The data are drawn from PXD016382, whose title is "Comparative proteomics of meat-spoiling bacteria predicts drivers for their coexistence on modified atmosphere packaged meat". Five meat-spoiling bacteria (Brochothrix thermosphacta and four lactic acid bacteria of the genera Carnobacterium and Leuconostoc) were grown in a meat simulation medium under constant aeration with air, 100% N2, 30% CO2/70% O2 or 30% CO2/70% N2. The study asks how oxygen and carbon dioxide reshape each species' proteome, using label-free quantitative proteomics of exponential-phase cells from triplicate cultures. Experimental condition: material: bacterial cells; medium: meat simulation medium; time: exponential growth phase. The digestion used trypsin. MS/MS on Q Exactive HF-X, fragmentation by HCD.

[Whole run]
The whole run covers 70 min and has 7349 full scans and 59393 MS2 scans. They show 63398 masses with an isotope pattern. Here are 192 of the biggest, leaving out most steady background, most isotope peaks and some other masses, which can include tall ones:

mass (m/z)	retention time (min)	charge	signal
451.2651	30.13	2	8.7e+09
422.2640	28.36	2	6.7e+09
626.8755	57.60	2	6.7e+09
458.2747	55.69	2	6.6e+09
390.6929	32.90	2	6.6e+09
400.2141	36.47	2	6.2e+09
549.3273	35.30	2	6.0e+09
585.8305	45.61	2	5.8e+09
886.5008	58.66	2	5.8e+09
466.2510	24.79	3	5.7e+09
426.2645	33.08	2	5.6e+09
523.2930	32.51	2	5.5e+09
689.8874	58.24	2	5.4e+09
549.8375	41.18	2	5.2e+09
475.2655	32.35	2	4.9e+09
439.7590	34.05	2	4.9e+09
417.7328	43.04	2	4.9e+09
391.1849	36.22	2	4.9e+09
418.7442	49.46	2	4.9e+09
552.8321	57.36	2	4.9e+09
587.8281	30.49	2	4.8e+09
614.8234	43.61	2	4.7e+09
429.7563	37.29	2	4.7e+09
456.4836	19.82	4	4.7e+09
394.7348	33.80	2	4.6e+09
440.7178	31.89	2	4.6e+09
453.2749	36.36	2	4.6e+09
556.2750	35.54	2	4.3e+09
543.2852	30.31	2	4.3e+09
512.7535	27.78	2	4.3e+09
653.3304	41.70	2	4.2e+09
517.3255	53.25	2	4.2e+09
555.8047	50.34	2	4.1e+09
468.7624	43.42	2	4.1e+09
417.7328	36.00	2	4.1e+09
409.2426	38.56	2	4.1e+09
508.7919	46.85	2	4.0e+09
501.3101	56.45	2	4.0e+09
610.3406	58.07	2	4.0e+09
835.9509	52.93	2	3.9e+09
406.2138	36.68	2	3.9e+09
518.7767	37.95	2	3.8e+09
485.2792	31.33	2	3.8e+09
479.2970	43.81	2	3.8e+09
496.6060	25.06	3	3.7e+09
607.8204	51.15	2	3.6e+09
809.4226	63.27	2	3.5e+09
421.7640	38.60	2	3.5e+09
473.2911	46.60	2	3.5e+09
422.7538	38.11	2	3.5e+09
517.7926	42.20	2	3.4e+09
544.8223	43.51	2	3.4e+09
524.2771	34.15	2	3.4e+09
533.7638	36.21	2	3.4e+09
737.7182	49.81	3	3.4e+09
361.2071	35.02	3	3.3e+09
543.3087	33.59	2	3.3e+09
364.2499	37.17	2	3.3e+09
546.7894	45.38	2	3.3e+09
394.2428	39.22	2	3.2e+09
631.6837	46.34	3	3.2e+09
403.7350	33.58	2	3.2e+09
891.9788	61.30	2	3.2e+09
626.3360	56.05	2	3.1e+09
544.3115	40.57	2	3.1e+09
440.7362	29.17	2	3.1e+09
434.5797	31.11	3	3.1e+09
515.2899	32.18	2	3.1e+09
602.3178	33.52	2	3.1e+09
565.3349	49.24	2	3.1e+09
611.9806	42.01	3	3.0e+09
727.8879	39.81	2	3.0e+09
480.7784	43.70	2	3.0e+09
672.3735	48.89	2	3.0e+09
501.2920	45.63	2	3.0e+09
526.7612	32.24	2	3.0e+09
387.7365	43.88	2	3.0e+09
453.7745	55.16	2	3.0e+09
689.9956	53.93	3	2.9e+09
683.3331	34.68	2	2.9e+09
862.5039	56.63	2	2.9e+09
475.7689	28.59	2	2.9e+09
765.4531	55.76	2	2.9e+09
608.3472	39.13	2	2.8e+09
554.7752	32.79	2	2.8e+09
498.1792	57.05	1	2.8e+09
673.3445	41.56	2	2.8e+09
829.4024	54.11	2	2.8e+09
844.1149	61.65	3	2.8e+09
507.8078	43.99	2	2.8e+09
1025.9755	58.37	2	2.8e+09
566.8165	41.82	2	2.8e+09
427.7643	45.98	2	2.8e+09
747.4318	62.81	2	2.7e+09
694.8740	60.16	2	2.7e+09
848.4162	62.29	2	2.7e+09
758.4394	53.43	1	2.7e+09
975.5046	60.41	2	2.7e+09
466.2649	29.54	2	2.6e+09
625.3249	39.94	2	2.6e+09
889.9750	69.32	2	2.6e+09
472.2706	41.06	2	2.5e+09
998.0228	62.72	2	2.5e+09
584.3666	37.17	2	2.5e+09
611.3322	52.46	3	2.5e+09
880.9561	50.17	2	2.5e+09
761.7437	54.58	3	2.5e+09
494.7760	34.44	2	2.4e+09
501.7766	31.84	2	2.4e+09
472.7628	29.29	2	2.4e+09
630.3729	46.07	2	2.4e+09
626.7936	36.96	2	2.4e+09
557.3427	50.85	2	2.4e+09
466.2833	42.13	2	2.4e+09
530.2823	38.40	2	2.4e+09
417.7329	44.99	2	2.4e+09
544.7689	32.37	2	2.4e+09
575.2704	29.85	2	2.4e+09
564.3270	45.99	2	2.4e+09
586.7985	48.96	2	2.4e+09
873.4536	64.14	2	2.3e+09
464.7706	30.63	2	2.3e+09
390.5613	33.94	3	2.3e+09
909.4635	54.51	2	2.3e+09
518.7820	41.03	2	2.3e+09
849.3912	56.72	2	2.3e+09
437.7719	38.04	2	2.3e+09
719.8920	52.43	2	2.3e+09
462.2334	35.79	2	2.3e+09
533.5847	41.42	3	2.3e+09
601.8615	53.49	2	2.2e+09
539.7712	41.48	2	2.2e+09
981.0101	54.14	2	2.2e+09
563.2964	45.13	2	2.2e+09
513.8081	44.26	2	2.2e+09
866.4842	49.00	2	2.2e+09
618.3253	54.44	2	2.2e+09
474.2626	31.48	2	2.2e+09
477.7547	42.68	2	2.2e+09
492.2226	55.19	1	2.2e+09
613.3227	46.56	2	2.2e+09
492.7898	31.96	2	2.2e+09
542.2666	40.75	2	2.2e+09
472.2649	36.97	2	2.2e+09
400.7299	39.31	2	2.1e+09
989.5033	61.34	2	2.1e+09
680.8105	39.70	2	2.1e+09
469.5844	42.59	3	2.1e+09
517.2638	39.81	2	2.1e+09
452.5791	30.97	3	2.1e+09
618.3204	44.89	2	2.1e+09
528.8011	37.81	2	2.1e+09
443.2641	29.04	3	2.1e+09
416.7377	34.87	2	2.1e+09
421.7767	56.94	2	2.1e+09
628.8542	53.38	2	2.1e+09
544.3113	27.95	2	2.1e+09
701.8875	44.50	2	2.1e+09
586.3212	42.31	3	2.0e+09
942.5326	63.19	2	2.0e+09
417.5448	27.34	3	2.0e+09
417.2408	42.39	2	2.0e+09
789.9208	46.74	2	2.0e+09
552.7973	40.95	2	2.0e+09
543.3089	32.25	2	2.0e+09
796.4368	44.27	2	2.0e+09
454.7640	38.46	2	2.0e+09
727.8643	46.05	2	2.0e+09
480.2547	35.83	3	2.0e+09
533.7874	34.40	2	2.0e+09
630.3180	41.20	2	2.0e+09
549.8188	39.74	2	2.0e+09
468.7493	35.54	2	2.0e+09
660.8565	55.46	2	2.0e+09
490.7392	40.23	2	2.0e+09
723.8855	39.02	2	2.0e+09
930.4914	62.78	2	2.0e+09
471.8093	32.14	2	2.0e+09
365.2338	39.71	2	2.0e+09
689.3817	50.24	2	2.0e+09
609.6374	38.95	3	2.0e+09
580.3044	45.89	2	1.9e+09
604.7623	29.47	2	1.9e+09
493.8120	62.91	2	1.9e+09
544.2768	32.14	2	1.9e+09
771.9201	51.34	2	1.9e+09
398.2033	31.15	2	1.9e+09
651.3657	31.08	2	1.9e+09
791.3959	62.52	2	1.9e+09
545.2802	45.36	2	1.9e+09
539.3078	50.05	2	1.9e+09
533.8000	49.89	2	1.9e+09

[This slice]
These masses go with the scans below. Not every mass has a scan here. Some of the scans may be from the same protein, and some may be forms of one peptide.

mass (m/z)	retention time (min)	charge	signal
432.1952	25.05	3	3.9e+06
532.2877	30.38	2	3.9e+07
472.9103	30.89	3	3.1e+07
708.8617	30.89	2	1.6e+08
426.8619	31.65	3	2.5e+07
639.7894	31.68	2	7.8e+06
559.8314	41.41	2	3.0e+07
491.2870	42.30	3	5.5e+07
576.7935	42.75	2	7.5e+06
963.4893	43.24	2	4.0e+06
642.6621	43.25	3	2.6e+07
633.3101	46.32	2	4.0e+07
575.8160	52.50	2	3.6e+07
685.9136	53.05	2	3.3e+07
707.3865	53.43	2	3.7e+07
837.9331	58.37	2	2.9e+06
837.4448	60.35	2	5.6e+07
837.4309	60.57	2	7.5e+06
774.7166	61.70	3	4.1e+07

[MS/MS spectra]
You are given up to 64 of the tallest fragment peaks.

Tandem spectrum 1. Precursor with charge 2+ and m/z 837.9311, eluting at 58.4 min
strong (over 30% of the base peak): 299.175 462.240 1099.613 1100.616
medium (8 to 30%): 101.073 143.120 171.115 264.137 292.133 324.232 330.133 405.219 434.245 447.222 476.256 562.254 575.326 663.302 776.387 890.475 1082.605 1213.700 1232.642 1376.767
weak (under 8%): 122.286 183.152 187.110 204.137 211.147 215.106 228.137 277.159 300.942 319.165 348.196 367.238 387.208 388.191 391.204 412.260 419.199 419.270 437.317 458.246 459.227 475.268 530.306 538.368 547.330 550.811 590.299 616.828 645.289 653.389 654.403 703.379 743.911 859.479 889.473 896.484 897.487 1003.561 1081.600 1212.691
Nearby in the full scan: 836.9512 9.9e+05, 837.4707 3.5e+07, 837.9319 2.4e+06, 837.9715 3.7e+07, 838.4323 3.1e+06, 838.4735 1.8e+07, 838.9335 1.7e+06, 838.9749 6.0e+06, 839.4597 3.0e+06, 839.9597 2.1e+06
Assignment: DVDIPFEGVIN[Deamidated]NVSR (uncertain, 40%) or DVDIPFEGVLN[Deamidated]NVSR (uncertain, 40%) or DVDIPFEGVINN[Deamidated]VSR (outside chance, 5%)
Source protein: UvrABC system protein A (uvrA, A0A9Q3SZ75), if the peptide is right
Interpreted peaks under the best match: 330.133 [b3] | 1232.642 [y11] | 475.268 [y4] | 215.106 [b2] | 616.828 [y11++] | 187.110 [a2] | 859.479 [y8] | 590.299 [y5] | 458.246 [y4-NH3] | 703.379 [y6]

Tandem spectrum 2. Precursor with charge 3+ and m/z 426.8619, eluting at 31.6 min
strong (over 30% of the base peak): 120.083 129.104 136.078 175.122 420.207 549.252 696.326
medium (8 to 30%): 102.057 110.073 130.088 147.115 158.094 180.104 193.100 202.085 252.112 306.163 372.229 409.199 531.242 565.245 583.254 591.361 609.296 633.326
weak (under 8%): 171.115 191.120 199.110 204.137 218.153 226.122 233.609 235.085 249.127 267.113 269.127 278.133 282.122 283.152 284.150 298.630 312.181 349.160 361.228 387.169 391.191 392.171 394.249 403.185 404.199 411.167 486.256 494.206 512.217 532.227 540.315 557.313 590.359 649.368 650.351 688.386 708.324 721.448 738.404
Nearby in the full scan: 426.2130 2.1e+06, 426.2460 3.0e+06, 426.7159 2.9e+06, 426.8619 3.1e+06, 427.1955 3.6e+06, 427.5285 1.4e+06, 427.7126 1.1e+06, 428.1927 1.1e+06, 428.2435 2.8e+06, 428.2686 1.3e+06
Assignment: GSHETAFENMR (secure, 99%)
Source protein: UvrABC system protein A (uvrA, A0A9Q3SZ75)
Interpreted peaks: 120.083 [imm(F)] | 175.122 [y1] | 549.252 [y4] | 420.207 [y3] | 696.326 [y5] | 583.254 [b6] | 565.245 [b6-H2O] | 531.242 [y4-H2O] | 102.057 [imm(E)] | 110.073 [imm(H)] | 306.163 [y2] | 158.094 [y1-NH3] | 512.217 [b5] | 532.227 [y4-NH3] | 411.167 [b4] | 494.206 [b5-H2O] | 403.185 [y3-NH3] | 282.122 [b3] | 267.113 [HE internal]

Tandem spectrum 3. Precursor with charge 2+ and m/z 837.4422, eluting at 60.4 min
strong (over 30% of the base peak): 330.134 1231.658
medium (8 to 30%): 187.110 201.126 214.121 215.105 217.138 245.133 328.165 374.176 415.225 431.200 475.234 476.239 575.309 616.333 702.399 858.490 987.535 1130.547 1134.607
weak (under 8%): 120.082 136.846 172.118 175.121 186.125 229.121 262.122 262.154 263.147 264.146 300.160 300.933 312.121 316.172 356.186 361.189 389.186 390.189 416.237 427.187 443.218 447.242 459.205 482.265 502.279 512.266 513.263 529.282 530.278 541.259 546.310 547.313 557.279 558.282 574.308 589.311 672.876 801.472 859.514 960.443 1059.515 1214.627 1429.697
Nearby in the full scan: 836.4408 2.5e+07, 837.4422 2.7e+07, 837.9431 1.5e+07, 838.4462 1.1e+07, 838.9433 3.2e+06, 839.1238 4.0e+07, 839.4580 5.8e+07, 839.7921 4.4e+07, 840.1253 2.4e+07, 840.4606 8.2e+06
Assignment: DVDIPFEGVINNVSR (uncertain, 50%) or DVDIPFEGVLNNVSR (uncertain, 50%)
Source protein: UvrABC system protein A (uvrA, A0A9Q3SZ75)
Interpreted peaks under the best match: 1231.658 [y11] | 330.134 [b3] | 616.333 [y11++] | 215.105 [b2] | 858.490 [y8] | 187.110 [a2] | 987.535 [y9] | 702.399 [y6] | 201.126 [DI-CO internal] | 328.165 [NNV internal] | 214.121 [NV internal] | 415.225 [a4] | 374.176 [PFE internal] | 1134.607 [y10] | 589.311 [y5] | 443.218 [b4] | 262.154 [y2] | 801.472 [y7] | 1214.627 [y11-NH3] | 186.125 [NV-CO internal] | 672.876 [y12++] | 312.121 [b3-H2O] | 175.121 [y1] | 120.082 [imm(F)] | 229.121 [DI internal]
Apparently also in the isolation window: MLADIAVTDFDTFSK/2 at m/z 837.42, with 245.133 [b2] | 316.172 [b3] | 431.200 [b4] | 482.265 [y4] | 960.443 [y8] | 1059.515 [y9] | 1130.547 [y10] | 1429.697 [y13]

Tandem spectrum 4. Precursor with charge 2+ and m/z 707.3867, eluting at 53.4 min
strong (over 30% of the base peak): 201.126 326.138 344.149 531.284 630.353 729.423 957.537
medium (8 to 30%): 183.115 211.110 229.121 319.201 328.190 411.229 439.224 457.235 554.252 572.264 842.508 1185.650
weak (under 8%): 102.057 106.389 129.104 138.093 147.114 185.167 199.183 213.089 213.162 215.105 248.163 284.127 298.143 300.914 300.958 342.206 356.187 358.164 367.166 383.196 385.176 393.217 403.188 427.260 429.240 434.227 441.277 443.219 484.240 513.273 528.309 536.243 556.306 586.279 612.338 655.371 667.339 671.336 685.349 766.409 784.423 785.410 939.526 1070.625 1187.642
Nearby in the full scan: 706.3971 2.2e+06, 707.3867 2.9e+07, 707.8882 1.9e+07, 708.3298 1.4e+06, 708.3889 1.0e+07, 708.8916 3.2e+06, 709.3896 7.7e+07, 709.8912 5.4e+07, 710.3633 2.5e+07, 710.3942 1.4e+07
Assignment: EVDIDLVVPDATK (secure, 99%)
Source protein: UvrABC system protein A (uvrA, A0A9Q3SZ75)
Interpreted peaks: 531.284 [y5] | 201.126 [a2] | 630.353 [y6] | 344.149 [b3] | 957.537 [y9] | 326.138 [b3-H2O] | 729.423 [y7] | 229.121 [b2] | 842.508 [y8] | 554.252 [b5-H2O] | 211.110 [b2-H2O] | 1185.650 [y11] | 411.229 [VVPD internal] | 319.201 [y3] | 457.235 [b4] | 328.190 [VDI internal] | 439.224 [b4-H2O] | 572.264 [b5] | 1070.625 [y10] | 429.240 [a4] | 513.273 [y5-H2O] | 284.127 [PDA internal] | 685.349 [b6] | 342.206 [IDL internal] | 385.176 [PDAT internal] | 667.339 [b6-H2O] | 248.163 [y2] | 443.219 [VDID internal] | 427.260 [DLVV internal] | 102.057 [a1] | 612.338 [y6-H2O] | 434.227 [y4] | 129.104 [y1-H2O] | 784.423 [b7] | 441.277 [IDLV internal] | 147.114 [y1] | 213.162 [LV internal] | 383.196 [VPDA internal] | 213.089 [PD internal] | 939.526 [y9-H2O] | 215.105 [VD internal] | 766.409 [b7-H2O] | 185.167 [LV-CO internal]

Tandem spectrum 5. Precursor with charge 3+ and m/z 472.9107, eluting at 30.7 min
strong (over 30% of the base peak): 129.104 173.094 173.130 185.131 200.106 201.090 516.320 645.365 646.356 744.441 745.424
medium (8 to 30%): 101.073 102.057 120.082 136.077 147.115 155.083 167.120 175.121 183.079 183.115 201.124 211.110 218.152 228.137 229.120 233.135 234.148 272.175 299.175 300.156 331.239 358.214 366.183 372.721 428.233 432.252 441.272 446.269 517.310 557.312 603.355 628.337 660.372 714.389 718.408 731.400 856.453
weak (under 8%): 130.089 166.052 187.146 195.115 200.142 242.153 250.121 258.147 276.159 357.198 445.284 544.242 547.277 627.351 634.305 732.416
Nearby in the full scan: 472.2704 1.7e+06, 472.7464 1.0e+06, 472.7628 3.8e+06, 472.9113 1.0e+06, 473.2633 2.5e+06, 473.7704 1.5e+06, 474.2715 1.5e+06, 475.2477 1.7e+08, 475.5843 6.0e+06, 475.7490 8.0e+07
Assignment: DKEGNVNLDPTSK (probable, 90%)
Source protein: COG2740: Predicted nucleic-acid-binding protein implicated in transcription termination (C122C_0314, A0A9Q3SWR9)
Interpreted peaks: 129.104 [y1-H2O] | 432.252 [y4] | 102.057 [imm(E)] | 147.115 [y1] | 428.233 [y8-H2O++] | 856.453 [y8-NH3] | 234.148 [y2] | 660.372 [y6] | 130.089 [y1-NH3] | 544.242 [b5] | 547.277 [y5]
Apparently also in the isolation window: AEVEANLAK/2 at m/z 472.76, with 201.090 [b2] | 218.152 [y2] | 300.156 [b3] | 331.239 [y3] | 445.284 [y4] | 516.320 [y5] | 645.365 [y6]

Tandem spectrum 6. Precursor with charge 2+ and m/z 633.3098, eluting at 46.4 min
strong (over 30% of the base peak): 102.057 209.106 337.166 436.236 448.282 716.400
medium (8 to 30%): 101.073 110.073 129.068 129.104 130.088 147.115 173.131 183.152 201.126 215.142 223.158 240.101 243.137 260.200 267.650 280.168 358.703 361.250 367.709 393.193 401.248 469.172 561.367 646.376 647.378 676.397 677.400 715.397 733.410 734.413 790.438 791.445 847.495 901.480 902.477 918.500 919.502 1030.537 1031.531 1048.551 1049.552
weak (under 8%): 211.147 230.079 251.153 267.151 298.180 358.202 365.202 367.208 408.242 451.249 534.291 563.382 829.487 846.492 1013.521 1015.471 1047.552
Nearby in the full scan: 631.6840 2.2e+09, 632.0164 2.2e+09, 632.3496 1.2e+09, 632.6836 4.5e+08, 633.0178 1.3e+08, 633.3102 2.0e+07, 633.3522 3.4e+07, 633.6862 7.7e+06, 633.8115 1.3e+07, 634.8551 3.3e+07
Assignment: HIFDQAFEMK (uncertain, 60%)
Source protein: COG2740: Predicted nucleic-acid-binding protein implicated in transcription termination (C122C_0314, A0A9Q3SWR9), if the peptide is right
Interpreted peaks: 147.115 [y1] | 130.088 [y1-NH3] | 223.158 [a2] | 110.073 [imm(H)] | 1015.471 [y8] | 251.153 [b2]

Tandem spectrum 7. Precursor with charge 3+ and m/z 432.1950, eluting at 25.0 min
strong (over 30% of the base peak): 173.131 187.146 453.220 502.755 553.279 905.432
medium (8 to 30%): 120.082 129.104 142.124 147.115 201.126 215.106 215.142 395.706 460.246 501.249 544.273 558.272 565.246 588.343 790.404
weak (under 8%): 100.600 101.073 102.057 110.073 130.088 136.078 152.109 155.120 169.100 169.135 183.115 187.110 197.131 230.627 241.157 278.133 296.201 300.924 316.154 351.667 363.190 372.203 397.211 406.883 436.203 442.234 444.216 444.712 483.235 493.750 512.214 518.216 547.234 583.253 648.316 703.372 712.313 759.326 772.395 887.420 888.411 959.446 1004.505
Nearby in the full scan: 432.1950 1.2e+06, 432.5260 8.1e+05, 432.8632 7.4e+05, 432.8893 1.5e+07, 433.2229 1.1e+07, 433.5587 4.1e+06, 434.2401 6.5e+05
Compared with scan 2, the neutral mass is about 16.00 Da heavier. Recurring here: scan 2's b5 and b6. Shifted by that mass: scan 2's y3 to 436.203, y4 to 565.246, y5 to 712.313.
Assignment: GSHETAFENM[Oxidation]R (probable, 90%)
Source protein: UvrABC system protein A (uvrA, A0A9Q3SZ75)
Interpreted peaks: 120.082 [imm(F)] | 565.246 [y4] | 501.249 [y4-CH4SO] | 436.203 [y3] | 583.253 [b6] | 372.203 [y3-CH4SO] | 712.313 [y5] | 512.214 [b5] | 547.234 [y4-H2O] | 102.057 [imm(E)] | 648.316 [y5-CH4SO] | 110.073 [imm(H)]

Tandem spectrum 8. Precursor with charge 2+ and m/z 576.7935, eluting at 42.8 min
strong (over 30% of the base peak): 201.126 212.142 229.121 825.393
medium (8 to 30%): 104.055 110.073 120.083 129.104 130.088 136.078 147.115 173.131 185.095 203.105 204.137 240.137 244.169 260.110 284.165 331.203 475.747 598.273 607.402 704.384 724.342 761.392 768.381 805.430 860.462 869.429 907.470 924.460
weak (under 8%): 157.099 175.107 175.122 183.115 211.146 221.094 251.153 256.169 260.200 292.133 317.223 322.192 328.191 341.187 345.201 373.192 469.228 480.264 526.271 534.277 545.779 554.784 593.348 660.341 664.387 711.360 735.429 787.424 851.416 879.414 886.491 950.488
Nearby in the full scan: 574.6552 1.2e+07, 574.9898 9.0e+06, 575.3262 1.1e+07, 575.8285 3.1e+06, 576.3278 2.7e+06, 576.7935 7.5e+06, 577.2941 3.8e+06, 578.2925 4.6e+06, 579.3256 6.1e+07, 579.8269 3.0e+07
Assignment: DIVTGEM[Oxidation]FPK (secure, 99%)
Source protein: COG2740: Predicted nucleic-acid-binding protein implicated in transcription termination (C122C_0314, A0A9Q3SWR9)
Interpreted peaks: 201.126 [a2] | 229.121 [b2] | 825.393 [y7] | 724.342 [y6] | 924.460 [y8] | 761.392 [y7-CH4SO] | 147.115 [y1] | 130.088 [y1-NH3] | 244.169 [y2] | 129.104 [y1-H2O] | 120.083 [imm(F)] | 104.055 [imm(M)] | 860.462 [y8-CH4SO] | 660.341 [y6-CH4SO] | 328.191 [b3]
Apparently also in the isolation window: MNGDAALAFSR/2 at m/z 576.79, with 175.122 [y1] | 480.264 [y4] | 593.348 [y5] | 664.387 [y6] | 735.429 [y7] | 907.470 [y9]

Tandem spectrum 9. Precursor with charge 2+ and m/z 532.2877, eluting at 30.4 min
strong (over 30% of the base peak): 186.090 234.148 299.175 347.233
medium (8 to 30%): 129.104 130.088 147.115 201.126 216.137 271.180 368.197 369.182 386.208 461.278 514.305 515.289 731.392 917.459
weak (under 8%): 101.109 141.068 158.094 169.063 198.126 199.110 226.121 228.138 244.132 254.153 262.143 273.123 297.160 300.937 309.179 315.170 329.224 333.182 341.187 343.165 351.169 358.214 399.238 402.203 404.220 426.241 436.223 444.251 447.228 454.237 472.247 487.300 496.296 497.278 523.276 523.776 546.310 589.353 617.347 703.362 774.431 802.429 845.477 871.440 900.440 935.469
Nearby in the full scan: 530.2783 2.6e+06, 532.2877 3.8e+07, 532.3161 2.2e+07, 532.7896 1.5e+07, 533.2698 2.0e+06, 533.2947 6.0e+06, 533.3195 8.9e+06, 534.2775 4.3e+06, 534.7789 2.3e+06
Assignment: RELFANADK (secure, 99%)
Source protein: COG2740: Predicted nucleic-acid-binding protein implicated in transcription termination (C122C_0314, A0A9Q3SWR9)
Interpreted peaks: 147.115 [y1] | 129.104 [y1-H2O] | 917.459 [b8] | 130.088 [y1-NH3] | 731.392 [b6] | 262.143 [y2] | 617.347 [b5] | 774.431 [a7] | 546.310 [b4] | 523.776 [precursor-NH3++] | 802.429 [b7] | 315.170 [y3-H2O] | 333.182 [y3] | 900.440 [b8-NH3] | 399.238 [b3] | 523.276 [precursor-H2O++] | 244.132 [y2-H2O] | 454.237 [y8++] | 309.179 [b5++] | 589.353 [a5] | 101.109 [imm(K)] | 447.228 [y4]

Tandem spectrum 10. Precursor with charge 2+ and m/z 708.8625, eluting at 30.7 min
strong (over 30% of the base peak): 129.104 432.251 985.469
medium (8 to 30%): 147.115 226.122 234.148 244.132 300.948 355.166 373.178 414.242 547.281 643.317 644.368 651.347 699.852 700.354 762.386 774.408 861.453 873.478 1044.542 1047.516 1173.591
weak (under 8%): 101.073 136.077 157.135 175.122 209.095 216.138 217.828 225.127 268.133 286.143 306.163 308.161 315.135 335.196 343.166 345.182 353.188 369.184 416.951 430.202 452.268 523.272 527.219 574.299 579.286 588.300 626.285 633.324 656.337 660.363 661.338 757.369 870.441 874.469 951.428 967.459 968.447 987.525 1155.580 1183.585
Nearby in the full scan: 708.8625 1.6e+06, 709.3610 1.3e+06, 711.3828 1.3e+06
Same neutral mass as scan 5, in a different charge state and at about the same time. The peaks in common include scan 5's y1, y2, y4, y5 and y6.
Assignment: DKEGNVNLDPTSK (secure, 99%)
Source protein: COG2740: Predicted nucleic-acid-binding protein implicated in transcription termination (C122C_0314, A0A9Q3SWR9)
Interpreted peaks: 432.251 [y4] | 985.469 [b9] | 129.104 [y1-H2O] | 1173.591 [y11] | 1044.542 [y10] | 774.408 [y7] | 234.148 [y2] | 226.122 [b2-H2O] | 700.354 [precursor-NH3++] | 244.132 [b2] | 547.281 [y5] | 373.178 [b3] | 699.852 [precursor-H2O++] | 414.242 [y4-H2O] | 355.166 [b3-H2O] | 651.347 [y12++] | 643.317 [b6] | 147.115 [y1] | 873.478 [y8] | 870.441 [b8] | 286.143 [PTS internal] | 968.447 [b9-NH3] | 660.363 [y6] | 216.138 [a2] | 987.525 [y9] | 527.219 [b5-NH3] | 1155.580 [y11-H2O] | 335.196 [y3] | 626.285 [b6-NH3] | 343.166 [NLD internal] | 345.182 [a3] | 430.202 [b4] | 967.459 [b9-H2O] | 268.133 [PTS-H2O internal] | 1183.585 [b11]
Apparently also in the isolation window: ELQNAVTSPGGSTR/2 at m/z 708.87, with 175.122 [y1] | 574.299 [y6] | 661.338 [y7] | 762.386 [y8] | 861.453 [y9]

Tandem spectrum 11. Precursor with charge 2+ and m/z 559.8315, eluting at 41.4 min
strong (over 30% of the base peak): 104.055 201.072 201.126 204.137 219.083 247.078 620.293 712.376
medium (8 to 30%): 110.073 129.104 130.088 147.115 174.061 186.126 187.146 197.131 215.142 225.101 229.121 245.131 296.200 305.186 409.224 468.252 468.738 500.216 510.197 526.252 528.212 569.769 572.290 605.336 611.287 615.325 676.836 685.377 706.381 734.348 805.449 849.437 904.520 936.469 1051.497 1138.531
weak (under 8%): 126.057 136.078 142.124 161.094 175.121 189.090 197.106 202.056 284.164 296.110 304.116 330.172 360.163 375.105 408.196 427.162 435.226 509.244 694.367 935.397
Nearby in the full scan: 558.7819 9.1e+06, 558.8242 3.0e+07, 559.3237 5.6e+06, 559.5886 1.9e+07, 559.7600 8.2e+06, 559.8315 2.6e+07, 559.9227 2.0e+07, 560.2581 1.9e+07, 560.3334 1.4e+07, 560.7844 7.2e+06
Assignment: LTVVTGLSGSGK (secure, 99%)
Source protein: UvrABC system protein A (uvrA, A0A9Q3SZ75)
Interpreted peaks: 204.137 [y2] | 129.104 [y1-H2O] | 187.146 [a2] | 706.381 [y8] | 147.115 [y1] | 215.142 [b2] | 130.088 [y1-NH3] | 296.200 [b3-H2O] | 805.449 [y9] | 197.131 [b2-H2O] | 186.126 [y2-H2O] | 904.520 [y10] | 605.336 [y7] | 435.226 [y5]

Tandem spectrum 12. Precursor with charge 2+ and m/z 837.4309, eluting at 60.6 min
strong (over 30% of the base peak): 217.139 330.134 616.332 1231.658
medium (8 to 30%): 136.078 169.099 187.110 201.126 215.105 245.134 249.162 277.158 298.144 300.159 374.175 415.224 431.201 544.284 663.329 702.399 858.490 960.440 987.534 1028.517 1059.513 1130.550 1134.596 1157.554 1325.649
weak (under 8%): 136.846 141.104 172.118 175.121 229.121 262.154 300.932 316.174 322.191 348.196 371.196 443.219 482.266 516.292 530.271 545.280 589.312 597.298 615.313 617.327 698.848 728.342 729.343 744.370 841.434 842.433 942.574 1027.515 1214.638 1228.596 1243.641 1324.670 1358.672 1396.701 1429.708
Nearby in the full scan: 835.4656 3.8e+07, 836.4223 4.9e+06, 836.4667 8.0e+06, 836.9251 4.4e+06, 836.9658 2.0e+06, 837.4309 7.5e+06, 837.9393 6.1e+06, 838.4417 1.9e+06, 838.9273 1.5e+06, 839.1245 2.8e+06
Assignment: DVDIPFEGVINNVSR (uncertain, 45%) or DVDIPFEGVLNNVSR (uncertain, 45%)
Source protein: UvrABC system protein A (uvrA, A0A9Q3SZ75)
Interpreted peaks under the best match: 1231.658 [y11] | 330.134 [b3] | 616.332 [y11++] | 215.105 [b2] | 245.134 [PF internal] | 431.201 [PFEG internal] | 858.490 [y8] | 187.110 [a2] | 702.399 [y6] | 987.534 [y9] | 201.126 [DI-CO internal] | 415.224 [a4] | 374.175 [PFE internal] | 1134.596 [y10] | 589.312 [y5] | 443.219 [b4] | 175.121 [y1] | 530.271 [PFEGV internal] | 262.154 [y2] | 229.121 [DI internal] | 1214.638 [y11-NH3]

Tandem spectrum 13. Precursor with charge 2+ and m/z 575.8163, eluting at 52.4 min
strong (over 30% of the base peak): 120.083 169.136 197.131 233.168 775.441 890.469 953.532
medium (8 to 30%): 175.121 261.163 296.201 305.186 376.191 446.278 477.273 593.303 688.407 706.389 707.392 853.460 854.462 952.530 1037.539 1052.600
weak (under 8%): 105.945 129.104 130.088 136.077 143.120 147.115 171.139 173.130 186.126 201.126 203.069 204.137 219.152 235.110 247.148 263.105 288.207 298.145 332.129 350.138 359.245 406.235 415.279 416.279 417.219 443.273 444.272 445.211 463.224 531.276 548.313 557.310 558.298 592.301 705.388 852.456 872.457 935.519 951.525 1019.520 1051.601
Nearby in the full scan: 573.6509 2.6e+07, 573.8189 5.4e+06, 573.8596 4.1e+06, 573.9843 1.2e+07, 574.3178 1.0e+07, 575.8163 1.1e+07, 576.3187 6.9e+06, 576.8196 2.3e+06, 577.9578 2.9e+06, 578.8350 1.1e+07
Assignment: LFDSIESAIR (secure, 99%)
Source protein: UvrABC system protein A (uvrA, A0A9Q3SZ75)
Interpreted peaks: 890.469 [y8] | 233.168 [a2] | 120.083 [imm(F)] | 775.441 [y7] | 261.163 [b2] | 1037.539 [y9] | 446.278 [y4] | 688.407 [y6] | 376.191 [b3] | 175.121 [y1] | 445.211 [b4-H2O] | 263.105 [FD internal] | 872.457 [y8-H2O] | 463.224 [b4] | 350.138 [FDS internal] | 359.245 [y3] | 201.126 [SI internal] | 557.310 [y5-H2O] | 235.110 [FD-CO internal] | 332.129 [FDS-H2O internal] | 558.298 [b5-H2O] | 288.207 [y2] | 203.069 [DS internal] | 1019.520 [y9-H2O] | 173.130 [SI-CO internal]

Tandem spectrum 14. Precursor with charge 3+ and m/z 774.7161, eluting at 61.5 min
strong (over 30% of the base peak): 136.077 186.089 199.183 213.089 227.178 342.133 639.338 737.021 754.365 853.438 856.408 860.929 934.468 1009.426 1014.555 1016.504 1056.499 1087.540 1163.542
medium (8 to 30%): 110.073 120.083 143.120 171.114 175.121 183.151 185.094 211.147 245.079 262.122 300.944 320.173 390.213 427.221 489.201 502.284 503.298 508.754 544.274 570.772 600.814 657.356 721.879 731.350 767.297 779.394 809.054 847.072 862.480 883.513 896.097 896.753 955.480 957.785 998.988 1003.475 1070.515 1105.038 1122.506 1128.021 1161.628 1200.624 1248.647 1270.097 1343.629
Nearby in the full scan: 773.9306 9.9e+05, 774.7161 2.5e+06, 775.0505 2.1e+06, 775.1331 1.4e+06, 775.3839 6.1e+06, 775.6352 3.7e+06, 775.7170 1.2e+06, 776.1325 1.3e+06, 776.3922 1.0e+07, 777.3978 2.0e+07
Assignment: IPDEFYDELIAYVDHQQAR (secure, 99%)
Source protein: COG2740: Predicted nucleic-acid-binding protein implicated in transcription termination (C122C_0314, A0A9Q3SWR9)
Interpreted peaks: 737.021 [y18+++] | 199.183 [LI-CO internal] | 1087.540 [y9] | 860.929 [y14++] | 1016.504 [y8] | 1056.499 [y17++] | 136.077 [imm(Y)] | 342.133 [PDE internal] | 754.365 [y6] | 213.089 [PD internal] | 853.438 [y7] | 639.338 [y5] | 1009.426 [b8] | 227.178 [LI internal] | 934.468 [y15++] | 779.394 [y13++] | 120.083 [imm(F)] | 544.274 [y9++] | 183.151 [a2] | 175.121 [y1] | 110.073 [imm(H)] | 1200.624 [y10] | 489.201 [PDEF internal] | 1122.506 [b9] | 1105.038 [y18++] | 998.988 [y16++] | 320.173 [y5++] | 1070.515 [y9-NH3] | 502.284 [y4] | 508.754 [y8++] | 185.094 [PD-CO internal] | 245.079 [DE internal] | 600.814 [y10++] | 427.221 [y7++] | 211.147 [b2] | 767.297 [PDEFYD internal] | 657.356 [y11++] | 721.879 [y12++]

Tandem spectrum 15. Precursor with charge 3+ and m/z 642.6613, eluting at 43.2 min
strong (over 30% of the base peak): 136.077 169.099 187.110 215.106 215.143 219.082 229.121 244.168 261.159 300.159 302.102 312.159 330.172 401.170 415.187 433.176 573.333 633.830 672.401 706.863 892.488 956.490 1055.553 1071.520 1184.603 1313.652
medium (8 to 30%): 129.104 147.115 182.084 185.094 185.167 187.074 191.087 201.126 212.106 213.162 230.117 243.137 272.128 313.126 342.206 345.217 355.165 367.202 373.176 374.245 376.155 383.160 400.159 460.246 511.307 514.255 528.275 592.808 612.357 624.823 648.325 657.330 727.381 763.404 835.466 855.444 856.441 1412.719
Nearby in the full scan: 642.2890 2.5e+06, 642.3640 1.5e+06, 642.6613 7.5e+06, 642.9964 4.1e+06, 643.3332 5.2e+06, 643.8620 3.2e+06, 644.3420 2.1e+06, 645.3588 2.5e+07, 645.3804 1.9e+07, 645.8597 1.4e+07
Assignment: VDGEIVEIDTQDTHLNK (secure, 99%)
Source protein: a variant or close relative of UvrABC system protein A (uvrA, A0A9Q3SZ75)
Interpreted peaks: 1071.520 [b10] | 215.106 [b2] | 302.102 [DGE internal] | 187.110 [a2] | 300.159 [GEI internal] | 312.159 [IDT-H2O internal] | 1313.652 [y11] | 415.187 [DGEI internal] | 1184.603 [y10] | 401.170 [b4] | 956.490 [y8] | 706.863 [y12++] | 261.159 [y2] | 330.172 [IDT internal] | 272.128 [b3] | 657.330 [y11++] | 147.115 [y1] | 342.206 [EIV internal] | 129.104 [y1-H2O] | 727.381 [y6] | 592.808 [y10++] | 612.357 [y5] | 383.160 [b4-H2O] | 648.325 [y11-H2O++] | 514.255 [b5] | 511.307 [y4] | 373.176 [a4] | 856.441 [y15++] | 374.245 [y3] | 1412.719 [y12] | 763.404 [y13++] | 855.444 [b8]

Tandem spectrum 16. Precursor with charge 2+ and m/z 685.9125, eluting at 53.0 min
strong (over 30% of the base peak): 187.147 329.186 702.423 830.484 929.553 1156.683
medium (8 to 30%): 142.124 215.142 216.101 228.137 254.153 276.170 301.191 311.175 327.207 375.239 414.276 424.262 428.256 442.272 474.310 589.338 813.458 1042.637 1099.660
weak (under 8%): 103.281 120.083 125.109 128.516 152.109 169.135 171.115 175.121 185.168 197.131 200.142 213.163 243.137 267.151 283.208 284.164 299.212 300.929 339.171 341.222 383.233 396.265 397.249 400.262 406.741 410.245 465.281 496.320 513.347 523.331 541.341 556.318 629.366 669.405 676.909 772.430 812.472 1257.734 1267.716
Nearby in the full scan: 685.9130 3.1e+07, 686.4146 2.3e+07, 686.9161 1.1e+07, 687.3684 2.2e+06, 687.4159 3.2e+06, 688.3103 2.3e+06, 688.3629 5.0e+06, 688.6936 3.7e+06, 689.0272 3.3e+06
Assignment: LTGGLVQLDVVTR (secure, 99%)
Source protein: UvrABC system protein A (uvrA, A0A9Q3SZ75)
Interpreted peaks: 830.484 [y7] | 929.553 [y8] | 1156.683 [y11] | 702.423 [y6] | 329.186 [b4] | 187.147 [a2] | 589.338 [y5] | 215.142 [b2] | 228.137 [VQ internal] | 474.310 [y4] | 414.276 [a5] | 301.191 [a4] | 442.272 [b5] | 216.101 [TGG internal] | 375.239 [y3] | 1099.660 [y10] | 276.170 [y2] | 1042.637 [y9] | 311.175 [b4-H2O] | 254.153 [b3-H2O] | 813.458 [y7-NH3] | 327.207 [GGLV internal] | 424.262 [b5-H2O] | 1257.734 [y12] | 523.331 [b6-H2O] | 513.347 [a6] | 175.121 [y1] | 197.131 [b2-H2O] | 541.341 [b6] | 812.472 [y7-H2O] | 341.222 [LVQ internal] | 669.405 [b7] | 676.909 [precursor-H2O++] | 465.281 [y8++] | 629.366 [y12++] | 185.168 [LV-CO internal] | 406.741 [y7-H2O++] | 213.163 [LV internal] | 200.142 [VQ-CO internal] | 171.115 [GL internal]

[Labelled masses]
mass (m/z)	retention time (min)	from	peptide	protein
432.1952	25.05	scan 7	GSHETAFENM[Oxidation]R	uvrA
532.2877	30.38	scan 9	RELFANADK	COG2740: Predicted nucleic-acid-binding protein implicated in transcription termination (A0A9Q3SWR9)
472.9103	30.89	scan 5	DKEGNVNLDPTSK	COG2740: Predicted nucleic-acid-binding protein implicated in transcription termination (A0A9Q3SWR9)
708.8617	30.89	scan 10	DKEGNVNLDPTSK	COG2740: Predicted nucleic-acid-binding protein implicated in transcription termination (A0A9Q3SWR9)
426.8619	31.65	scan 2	GSHETAFENMR	uvrA
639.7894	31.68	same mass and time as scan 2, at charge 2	GSHETAFENMR	uvrA
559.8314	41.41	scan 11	LTVVTGLSGSGK	uvrA
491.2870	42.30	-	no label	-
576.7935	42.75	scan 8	DIVTGEM[Oxidation]FPK	COG2740: Predicted nucleic-acid-binding protein implicated in transcription termination (A0A9Q3SWR9)
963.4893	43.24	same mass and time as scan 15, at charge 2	VDGEIVEIDTQDTHLNK	a variant or close relative of uvrA
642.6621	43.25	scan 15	VDGEIVEIDTQDTHLNK	a variant or close relative of uvrA
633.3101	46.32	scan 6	HIFDQAFEMK (uncertain)	COG2740: Predicted nucleic-acid-binding protein implicated in transcription termination (A0A9Q3SWR9), if the peptide is right
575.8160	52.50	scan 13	LFDSIESAIR	uvrA
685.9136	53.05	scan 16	LTGGLVQLDVVTR	uvrA
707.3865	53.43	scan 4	EVDIDLVVPDATK	uvrA
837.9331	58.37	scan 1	DVDIPFEGVIN[Deamidated]NVSR (only a guess)	uvrA, if the peptide is right
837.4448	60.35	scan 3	DVDIPFEGVINNVSR (I or L uncertain)	uvrA
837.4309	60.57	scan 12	DVDIPFEGVINNVSR (I or L uncertain)	uvrA
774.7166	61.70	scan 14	IPDEFYDELIAYVDHQQAR	COG2740: Predicted nucleic-acid-binding protein implicated in transcription termination (A0A9Q3SWR9)

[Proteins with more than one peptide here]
- Scans 2, 3, 4, 7, 11, 12, 13, 15 and 16: 7 peptides of UvrABC system protein A (uvrA, A0A9Q3SZ75) or of its close relatives. Scan 1 may belong here too.
- Scans 5, 8, 9, 10 and 14: 4 peptides of COG2740: Predicted nucleic-acid-binding protein implicated in transcription termination (C122C_0314, A0A9Q3SWR9). These scans cover residues 11-20, 29-41 and 73-100 of its 100 residues. Scan 6 may belong here too.